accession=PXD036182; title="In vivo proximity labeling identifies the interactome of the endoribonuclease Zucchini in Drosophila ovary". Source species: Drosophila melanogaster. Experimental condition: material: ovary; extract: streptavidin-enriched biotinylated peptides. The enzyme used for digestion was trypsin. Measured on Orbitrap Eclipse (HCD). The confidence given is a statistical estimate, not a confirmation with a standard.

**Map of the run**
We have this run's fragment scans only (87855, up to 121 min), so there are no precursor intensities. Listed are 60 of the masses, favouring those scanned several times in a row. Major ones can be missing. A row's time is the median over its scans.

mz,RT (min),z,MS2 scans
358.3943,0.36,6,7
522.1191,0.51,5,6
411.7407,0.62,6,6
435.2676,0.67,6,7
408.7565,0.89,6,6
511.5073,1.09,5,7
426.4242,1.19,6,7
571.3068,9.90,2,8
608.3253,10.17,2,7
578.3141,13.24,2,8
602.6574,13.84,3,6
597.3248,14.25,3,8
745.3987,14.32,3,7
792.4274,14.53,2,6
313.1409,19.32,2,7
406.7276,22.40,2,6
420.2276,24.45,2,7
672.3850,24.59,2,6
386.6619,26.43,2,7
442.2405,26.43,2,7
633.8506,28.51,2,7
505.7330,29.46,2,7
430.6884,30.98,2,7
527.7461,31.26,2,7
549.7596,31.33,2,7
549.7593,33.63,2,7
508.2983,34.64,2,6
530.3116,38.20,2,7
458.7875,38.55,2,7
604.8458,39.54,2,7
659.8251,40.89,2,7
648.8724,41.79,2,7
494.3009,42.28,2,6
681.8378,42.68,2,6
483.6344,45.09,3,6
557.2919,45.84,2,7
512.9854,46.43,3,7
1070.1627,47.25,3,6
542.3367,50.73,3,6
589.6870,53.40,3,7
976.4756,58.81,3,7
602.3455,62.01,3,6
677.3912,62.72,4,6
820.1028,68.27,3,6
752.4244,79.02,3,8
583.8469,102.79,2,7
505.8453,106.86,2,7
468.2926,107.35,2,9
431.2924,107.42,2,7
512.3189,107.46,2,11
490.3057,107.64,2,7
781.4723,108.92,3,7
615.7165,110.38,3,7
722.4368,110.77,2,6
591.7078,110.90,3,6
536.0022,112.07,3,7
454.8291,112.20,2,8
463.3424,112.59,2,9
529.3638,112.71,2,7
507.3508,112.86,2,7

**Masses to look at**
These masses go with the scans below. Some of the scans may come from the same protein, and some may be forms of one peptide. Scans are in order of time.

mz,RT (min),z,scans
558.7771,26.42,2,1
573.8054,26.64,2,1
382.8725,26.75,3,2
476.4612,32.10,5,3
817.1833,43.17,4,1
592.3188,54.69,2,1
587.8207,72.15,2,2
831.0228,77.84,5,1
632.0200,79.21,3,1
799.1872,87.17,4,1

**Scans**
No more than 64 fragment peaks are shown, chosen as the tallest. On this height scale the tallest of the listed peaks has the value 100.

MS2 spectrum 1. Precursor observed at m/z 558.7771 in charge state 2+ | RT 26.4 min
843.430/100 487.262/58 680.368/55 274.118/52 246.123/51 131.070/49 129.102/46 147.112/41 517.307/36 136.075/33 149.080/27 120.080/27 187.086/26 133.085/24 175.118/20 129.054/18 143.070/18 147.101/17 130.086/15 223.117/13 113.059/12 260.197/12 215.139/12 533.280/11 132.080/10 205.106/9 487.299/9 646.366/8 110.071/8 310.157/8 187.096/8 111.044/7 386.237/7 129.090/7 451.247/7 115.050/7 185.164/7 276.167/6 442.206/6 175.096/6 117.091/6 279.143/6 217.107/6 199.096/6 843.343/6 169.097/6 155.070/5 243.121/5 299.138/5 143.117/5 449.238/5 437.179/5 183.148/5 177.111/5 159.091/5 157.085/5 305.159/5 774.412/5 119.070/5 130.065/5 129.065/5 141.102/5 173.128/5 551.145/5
Interpretation: SWYYGAITR
Estimated confidence: 99%
Protein: SH2/SH3 adapter protein dreadlocks (dock, Q8IPW2)
Annotated peaks: {"175.118": "y1 +R", "276.167": "y2 +T", "517.307": "y5 +GAI", "680.368": "y6 +Y", "843.430": "y7 +Y", "274.118": "b2 +SW", "437.179": "b3 +Y", "246.123": "a2", "136.075": "imm(Y)", "159.091": "imm(W)"}

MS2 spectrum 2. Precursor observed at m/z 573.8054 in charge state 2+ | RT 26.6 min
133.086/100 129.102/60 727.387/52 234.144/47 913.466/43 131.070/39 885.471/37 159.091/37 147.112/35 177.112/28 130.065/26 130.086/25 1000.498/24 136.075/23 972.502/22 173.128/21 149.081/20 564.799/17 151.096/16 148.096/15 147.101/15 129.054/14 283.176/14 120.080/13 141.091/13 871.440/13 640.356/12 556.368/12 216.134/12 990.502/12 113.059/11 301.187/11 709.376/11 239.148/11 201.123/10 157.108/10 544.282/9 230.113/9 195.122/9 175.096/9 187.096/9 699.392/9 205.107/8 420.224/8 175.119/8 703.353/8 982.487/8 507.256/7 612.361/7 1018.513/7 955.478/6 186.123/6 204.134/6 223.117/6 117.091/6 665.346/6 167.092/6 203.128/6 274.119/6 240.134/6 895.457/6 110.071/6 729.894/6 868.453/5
Interpretation: RPLSWSWSK
Estimated confidence: 99%
Protein: BcDNA.GH08385 (BcDNA.GH08385, Q9Y124)
Annotated peaks: {"147.112": "y1 +K", "234.144": "y2 +S", "420.224": "y3 +W", "507.256": "y4 +S", "990.502": "y8", "640.356": "b5", "727.387": "b6 +S", "913.466": "b7 +W", "1000.498": "b8 +S", "129.102": "y1-18", "130.086": "y1-17", "216.134": "y2-18", "709.376": "b6-18", "895.457": "b7-18", "982.487": "b8-18", "612.361": "a5", "699.392": "a6", "885.471": "a7", "972.502": "a8", "564.799": "parent-18^2", "159.091": "imm(W)"}

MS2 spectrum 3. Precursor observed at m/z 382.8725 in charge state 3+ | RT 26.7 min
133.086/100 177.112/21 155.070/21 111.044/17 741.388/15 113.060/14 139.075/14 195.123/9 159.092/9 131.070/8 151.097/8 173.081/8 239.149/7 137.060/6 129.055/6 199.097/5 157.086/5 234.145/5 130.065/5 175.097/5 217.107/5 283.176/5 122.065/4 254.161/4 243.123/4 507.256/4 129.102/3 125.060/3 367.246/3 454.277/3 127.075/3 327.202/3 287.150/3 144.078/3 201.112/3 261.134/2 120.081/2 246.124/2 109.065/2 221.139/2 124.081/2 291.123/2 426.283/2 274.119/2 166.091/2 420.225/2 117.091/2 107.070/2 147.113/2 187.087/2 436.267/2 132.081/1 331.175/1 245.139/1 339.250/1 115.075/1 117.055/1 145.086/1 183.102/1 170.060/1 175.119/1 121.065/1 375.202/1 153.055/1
Same neutral mass as scan 2, in a different charge state and at about the same time. Recurring here: that scan's y1, y2, y3 and y4.
Interpretation: RPLSWSWSK
Estimated confidence: 90%
Protein: BcDNA.GH08385 (BcDNA.GH08385, Q9Y124)
Annotated peaks: {"147.113": "y1 +K", "234.145": "y2 +S", "420.225": "y3 +W", "507.256": "y4 +S", "254.161": "b2 +RP", "367.246": "b3 +L", "454.277": "b4 +S", "129.102": "y1-18", "109.065": "y2-17^2", "175.119": "b3-18^2", "436.267": "b4-18", "339.250": "a3", "426.283": "a4", "159.092": "imm(W)"}

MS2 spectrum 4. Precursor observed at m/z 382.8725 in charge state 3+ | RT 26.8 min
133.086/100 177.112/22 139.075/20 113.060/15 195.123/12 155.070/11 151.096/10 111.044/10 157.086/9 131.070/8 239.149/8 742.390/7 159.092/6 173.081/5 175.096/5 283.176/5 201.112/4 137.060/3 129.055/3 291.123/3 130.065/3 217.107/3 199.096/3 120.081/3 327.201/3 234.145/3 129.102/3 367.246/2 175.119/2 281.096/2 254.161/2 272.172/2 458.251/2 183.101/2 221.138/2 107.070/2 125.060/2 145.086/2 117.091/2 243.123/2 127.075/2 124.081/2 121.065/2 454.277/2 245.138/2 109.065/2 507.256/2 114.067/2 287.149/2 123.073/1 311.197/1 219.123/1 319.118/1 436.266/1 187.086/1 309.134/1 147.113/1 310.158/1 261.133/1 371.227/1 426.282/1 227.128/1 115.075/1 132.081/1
Same precursor as scan 3 and at about the same time. Shared peaks include that scan's b2, b3, b4, y1, y2 and y4.
Interpretation: RPLSWSWSK
Estimated confidence: 90%
Protein: BcDNA.GH08385 (BcDNA.GH08385, Q9Y124)
Annotated peaks: {"147.113": "y1 +K", "234.145": "y2 +S", "507.256": "y4 +SW", "254.161": "b2 +RP", "367.246": "b3 +L", "454.277": "b4 +S", "129.102": "y1-18", "109.065": "y2-17^2", "175.119": "b3-18^2", "436.266": "b4-18", "426.282": "a4", "159.092": "imm(W)"}

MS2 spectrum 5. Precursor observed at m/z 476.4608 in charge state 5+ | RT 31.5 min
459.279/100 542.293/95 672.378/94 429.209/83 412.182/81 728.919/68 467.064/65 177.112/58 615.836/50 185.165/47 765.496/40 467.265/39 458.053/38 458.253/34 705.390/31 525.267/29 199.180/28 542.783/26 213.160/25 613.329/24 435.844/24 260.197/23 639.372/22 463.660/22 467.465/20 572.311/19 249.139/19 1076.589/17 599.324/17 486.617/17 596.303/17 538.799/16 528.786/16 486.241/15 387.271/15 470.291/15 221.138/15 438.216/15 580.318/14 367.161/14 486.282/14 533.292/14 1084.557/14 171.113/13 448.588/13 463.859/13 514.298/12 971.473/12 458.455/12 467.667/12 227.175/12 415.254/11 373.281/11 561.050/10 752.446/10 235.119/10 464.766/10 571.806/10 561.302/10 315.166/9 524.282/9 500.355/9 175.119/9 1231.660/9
Interpretation: none found

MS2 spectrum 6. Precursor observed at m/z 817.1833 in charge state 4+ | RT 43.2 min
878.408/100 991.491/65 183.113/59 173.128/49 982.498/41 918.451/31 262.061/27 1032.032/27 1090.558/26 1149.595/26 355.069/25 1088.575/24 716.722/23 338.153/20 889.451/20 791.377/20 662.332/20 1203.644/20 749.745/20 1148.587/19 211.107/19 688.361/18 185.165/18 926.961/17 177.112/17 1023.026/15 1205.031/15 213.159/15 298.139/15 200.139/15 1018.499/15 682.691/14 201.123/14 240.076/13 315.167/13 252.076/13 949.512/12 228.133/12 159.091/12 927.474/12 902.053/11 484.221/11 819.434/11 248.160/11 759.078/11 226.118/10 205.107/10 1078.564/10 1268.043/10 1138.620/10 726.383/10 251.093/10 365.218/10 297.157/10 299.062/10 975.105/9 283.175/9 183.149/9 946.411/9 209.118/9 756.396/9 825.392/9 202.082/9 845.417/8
Interpretation: [Gln->pyro-Glu]-QVAQTHQIEISGQREFKVIVISEGDELTK
Estimated confidence: 90%
Protein: Replication factor C subunit 3 (RfC38, Q7KLW6)
Annotated peaks: {"248.160": "y2 +TK", "662.332": "y6", "791.377": "y7 +E", "878.408": "y8 +S", "991.491": "y9 +I", "1090.558": "y10 +V", "1203.644": "y11 +I", "211.107": "b2 +[Gln->pyro-Glu]-QV", "889.451": "b8", "1018.499": "b9 +E", "918.451": "b16^2", "982.498": "b17^2 +K", "1032.032": "b18^2 +V", "688.361": "b18^3", "1088.575": "b19^2 +I", "759.078": "b20^3 +V", "1023.026": "b18-18^2", "183.113": "a2", "173.128": "int IS-28", "185.165": "int VI-28", "201.123": "int IS", "213.159": "int VI"}

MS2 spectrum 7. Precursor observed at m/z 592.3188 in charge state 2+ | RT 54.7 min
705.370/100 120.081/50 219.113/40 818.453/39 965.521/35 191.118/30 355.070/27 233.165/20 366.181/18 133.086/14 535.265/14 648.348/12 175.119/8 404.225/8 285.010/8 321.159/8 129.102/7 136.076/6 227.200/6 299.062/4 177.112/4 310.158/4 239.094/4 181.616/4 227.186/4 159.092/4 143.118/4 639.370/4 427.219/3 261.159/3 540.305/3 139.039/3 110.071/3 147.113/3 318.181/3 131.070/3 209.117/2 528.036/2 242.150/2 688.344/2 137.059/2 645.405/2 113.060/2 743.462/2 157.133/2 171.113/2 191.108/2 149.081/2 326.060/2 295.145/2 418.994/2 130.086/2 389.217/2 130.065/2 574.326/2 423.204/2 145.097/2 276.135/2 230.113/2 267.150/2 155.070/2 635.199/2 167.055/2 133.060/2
Interpretation: AFFIGLMTQR
Estimated confidence: 99%
Protein: Small ribosomal subunit protein uS5m (mRpS5, Q8SYP9)
Annotated peaks: {"175.119": "y1 +R", "404.225": "y3 +TQ", "535.265": "y4 +M", "648.348": "y5 +L", "705.370": "y6 +G", "818.453": "y7 +I", "965.521": "y8 +F", "219.113": "b2 +AF", "366.181": "b3 +F", "688.344": "y6-17", "191.118": "a2", "143.118": "int IG-28", "171.113": "int IG", "230.113": "int TQ", "233.165": "int FI-28", "261.159": "int FI", "267.150": "int FF-28", "295.145": "int FF", "318.181": "int FIG", "120.081": "imm(F)"}

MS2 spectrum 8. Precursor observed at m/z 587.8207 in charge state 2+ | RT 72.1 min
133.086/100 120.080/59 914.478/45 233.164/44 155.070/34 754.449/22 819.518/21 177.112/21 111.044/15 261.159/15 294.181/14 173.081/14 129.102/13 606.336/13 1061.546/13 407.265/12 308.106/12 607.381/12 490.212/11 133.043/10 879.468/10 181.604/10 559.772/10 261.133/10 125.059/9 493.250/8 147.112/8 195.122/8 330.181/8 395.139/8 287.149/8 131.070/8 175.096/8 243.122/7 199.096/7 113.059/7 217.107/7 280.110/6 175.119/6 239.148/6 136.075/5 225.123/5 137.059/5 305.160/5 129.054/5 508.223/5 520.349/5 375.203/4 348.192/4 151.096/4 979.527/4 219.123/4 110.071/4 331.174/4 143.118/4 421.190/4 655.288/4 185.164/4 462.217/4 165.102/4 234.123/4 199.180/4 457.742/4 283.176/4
Interpretation: LFC[Carbamidomethyl]FSIIFK
Estimated confidence: 99%
Protein: Exocyst complex component 2 (Sec5, Q9VQQ9)
Annotated peaks: {"147.112": "y1 +K", "294.181": "y2 +F", "407.265": "y3 +I", "520.349": "y4 +I", "607.381": "y5 +S", "754.449": "y6 +F", "914.478": "y7 +C[Carbamidomethyl]", "457.742": "y7^2", "1061.546": "y8 +F", "261.159": "b2 +LF", "421.190": "b3 +C[Carbamidomethyl]", "655.288": "b5 +FS", "129.102": "y1-18", "233.164": "a2", "330.181": "int FSI-18", "348.192": "int FSI", "395.139": "int C[Carbamidomethyl]FS", "508.223": "int C[Carbamidomethyl]FSI", "120.080": "imm(F)", "133.043": "imm(C(cam))"}

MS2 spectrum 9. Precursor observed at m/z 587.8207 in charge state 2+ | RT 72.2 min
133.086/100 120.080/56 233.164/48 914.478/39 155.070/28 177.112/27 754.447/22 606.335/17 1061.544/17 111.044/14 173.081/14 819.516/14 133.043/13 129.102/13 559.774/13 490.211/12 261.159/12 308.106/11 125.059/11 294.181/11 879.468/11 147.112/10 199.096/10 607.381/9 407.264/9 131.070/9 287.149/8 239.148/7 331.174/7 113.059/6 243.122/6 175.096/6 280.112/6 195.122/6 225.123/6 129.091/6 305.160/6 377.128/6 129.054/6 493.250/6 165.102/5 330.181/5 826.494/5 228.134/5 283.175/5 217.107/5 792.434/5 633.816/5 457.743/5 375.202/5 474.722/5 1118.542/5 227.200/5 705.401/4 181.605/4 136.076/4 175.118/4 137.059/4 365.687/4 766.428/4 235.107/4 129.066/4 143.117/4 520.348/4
The same precursor as scan 8 and at about the same time. The peaks in common include that scan's y2, y3, y4, y5, y6, y7, y7^2 and y8.
Interpretation: LFC[Carbamidomethyl]FSIIFK
Estimated confidence: 99%
Protein: Exocyst complex component 2 (Sec5, Q9VQQ9)
Annotated peaks: {"147.112": "y1 +K", "294.181": "y2 +F", "407.264": "y3 +I", "520.348": "y4 +I", "607.381": "y5 +S", "754.447": "y6 +F", "914.478": "y7 +C[Carbamidomethyl]", "457.743": "y7^2", "1061.544": "y8 +F", "261.159": "b2 +LF", "129.102": "y1-18", "233.164": "a2", "120.080": "imm(F)", "133.043": "imm(C(cam))"}

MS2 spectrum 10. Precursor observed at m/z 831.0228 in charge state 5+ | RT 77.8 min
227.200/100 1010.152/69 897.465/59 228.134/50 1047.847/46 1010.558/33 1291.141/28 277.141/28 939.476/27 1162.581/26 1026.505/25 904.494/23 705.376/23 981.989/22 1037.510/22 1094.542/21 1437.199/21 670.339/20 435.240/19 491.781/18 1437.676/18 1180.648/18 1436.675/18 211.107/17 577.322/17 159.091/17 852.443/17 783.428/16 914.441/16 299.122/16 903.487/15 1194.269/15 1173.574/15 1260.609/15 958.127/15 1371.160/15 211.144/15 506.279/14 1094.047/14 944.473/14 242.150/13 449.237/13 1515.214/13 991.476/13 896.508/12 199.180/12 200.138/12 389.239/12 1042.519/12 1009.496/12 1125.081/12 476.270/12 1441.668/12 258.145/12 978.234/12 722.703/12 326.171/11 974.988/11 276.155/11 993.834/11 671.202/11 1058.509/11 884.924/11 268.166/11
Interpretation: VQSEKPDILLGVMC[Carbamidomethyl]GSLHIADRQITESFSSFQTSLEK
Estimated confidence: 99%
Protein: Acetyl-CoA carboxylase, isoform A (Acc, A1Z784)
Annotated peaks: {"276.155": "y2 +EK", "389.239": "y3 +L", "476.270": "y4 +S", "577.322": "y5 +T", "705.376": "y6 +Q", "852.443": "y7 +F", "939.476": "y8 +S", "1026.505": "y9 +S", "1173.574": "y10 +F", "1260.609": "y11 +S", "944.473": "y16^2", "1037.510": "y18^2 +AD", "1094.047": "y19^2 +I", "1162.581": "y20^2 +H", "1291.141": "y23^2 +GSL", "1371.160": "y24^2 +C[Carbamidomethyl]", "914.441": "y24^3", "1436.675": "y25^2 +M", "958.127": "y25^3", "1010.152": "y27^3 +GV", "1047.847": "y28^3 +L", "228.134": "b2 +VQ", "897.465": "b8", "449.237": "b8^2", "1010.558": "b9 +L", "1180.648": "b11 +LG", "1042.519": "b28^3", "258.145": "y2-18", "211.107": "b2-17", "200.138": "a2", "242.150": "int QI", "326.171": "int PDI", "1094.542": "y19^2 M+1"}

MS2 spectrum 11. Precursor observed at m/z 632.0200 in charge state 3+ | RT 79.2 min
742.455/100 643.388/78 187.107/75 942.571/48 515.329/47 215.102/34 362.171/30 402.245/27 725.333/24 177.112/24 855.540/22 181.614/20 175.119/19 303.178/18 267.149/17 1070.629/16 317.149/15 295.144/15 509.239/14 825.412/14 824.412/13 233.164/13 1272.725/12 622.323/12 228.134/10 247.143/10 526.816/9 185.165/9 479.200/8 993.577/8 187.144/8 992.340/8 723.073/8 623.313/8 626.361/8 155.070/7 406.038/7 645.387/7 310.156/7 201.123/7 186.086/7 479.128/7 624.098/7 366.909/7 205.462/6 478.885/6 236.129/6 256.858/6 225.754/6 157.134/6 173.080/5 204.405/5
Interpretation: DVFFLTTQSIVQLVQR
Estimated confidence: 99%
Protein: Acetyl-CoA carboxylase, isoform A (Acc, A1Z784)
Annotated peaks: {"175.119": "y1 +R", "303.178": "y2 +Q", "402.245": "y3 +V", "515.329": "y4 +L", "643.388": "y5 +Q", "742.455": "y6 +V", "855.540": "y7 +I", "942.571": "y8 +S", "1070.629": "y9 +Q", "1272.725": "y11 +TT", "215.102": "b2 +DV", "362.171": "b3 +F", "509.239": "b4 +F", "622.323": "b5 +L", "824.412": "b7 +TT", "626.361": "y5-17", "526.816": "y9-18^2", "187.107": "a2", "201.123": "int SI", "228.134": "int VQ", "247.143": "int VF", "267.149": "int FF-28", "295.144": "int FF"}

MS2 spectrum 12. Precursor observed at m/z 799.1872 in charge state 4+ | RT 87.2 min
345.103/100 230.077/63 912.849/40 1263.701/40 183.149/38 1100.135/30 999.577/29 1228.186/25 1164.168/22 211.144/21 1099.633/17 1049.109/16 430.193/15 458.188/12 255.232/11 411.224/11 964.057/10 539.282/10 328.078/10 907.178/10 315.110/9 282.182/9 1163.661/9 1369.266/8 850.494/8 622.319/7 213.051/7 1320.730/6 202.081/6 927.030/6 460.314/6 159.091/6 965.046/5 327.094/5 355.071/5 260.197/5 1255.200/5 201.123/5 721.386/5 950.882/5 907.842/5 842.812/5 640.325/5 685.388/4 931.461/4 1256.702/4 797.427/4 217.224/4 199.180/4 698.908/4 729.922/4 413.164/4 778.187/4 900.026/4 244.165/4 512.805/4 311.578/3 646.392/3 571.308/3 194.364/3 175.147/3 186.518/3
Interpretation: NDDIPIAEQTVAQVLQSAREQLKWSILK
Estimated confidence: 99%
Protein: Coatomer subunit zeta (zetaCOP-RA, D2NUJ2)
Annotated peaks: {"260.197": "y2 +LK", "460.314": "y4 +SI", "646.392": "y5 +W", "729.922": "y12^2", "850.494": "y14^2 +LQ", "900.026": "y15^2 +V", "964.057": "y16^2 +Q", "999.577": "y17^2 +A", "1049.109": "y18^2 +V", "1099.633": "y19^2 +T", "1163.661": "y20^2 +Q", "1228.186": "y21^2 +E", "1263.701": "y22^2 +A", "912.849": "y24^3 +PI", "230.077": "b2 +ND", "345.103": "b3 +D", "458.188": "b4 +I", "1255.200": "y22-17^2", "213.051": "b2-17", "327.094": "b3-18", "328.078": "b3-17", "202.081": "a2", "430.193": "a4", "183.149": "int IP-28", "201.123": "int TV", "211.144": "int IP", "282.182": "int PIA", "411.224": "int PIAE", "539.282": "int PIAEQ", "640.325": "int PIAEQT", "159.091": "imm(W)", "1100.135": "y19^2 M+1", "1164.168": "y20^2 M+1"}

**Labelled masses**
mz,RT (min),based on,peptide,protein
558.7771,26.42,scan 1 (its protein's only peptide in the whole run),SWYYGAITR,dock (rests on one peptide)
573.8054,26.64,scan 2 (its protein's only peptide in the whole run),RPLSWSWSK,BcDNA.GH08385 (Q9Y124) (rests on one peptide)
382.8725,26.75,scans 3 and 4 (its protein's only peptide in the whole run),RPLSWSWSK,BcDNA.GH08385 (Q9Y124) (rests on one peptide)
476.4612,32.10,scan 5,unassigned,-
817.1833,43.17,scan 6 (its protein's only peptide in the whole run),[Gln->pyro-Glu]-QVAQTHQIEISGQREFKVIVISEGDELTK,RfC38 (rests on one peptide)
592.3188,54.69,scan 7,AFFIGLMTQR,mRpS5
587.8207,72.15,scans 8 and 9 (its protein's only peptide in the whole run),LFC[Carbamidomethyl]FSIIFK,Sec5 (rests on one peptide)
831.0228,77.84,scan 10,VQSEKPDILLGVMC[Carbamidomethyl]GSLHIADRQITESFSSFQTSLEK,Acc
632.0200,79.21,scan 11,DVFFLTTQSIVQLVQR,Acc
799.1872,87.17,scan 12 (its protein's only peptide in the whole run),NDDIPIAEQTVAQVLQSAREQLKWSILK,zetaCOP-RA (rests on one peptide)

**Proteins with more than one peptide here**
- Scans 10 and 11: 2 peptides of Acetyl-CoA carboxylase, isoform A (Acc, A1Z784). These scans cover residues 758-794 and 1095-1110 of its 2482 residues.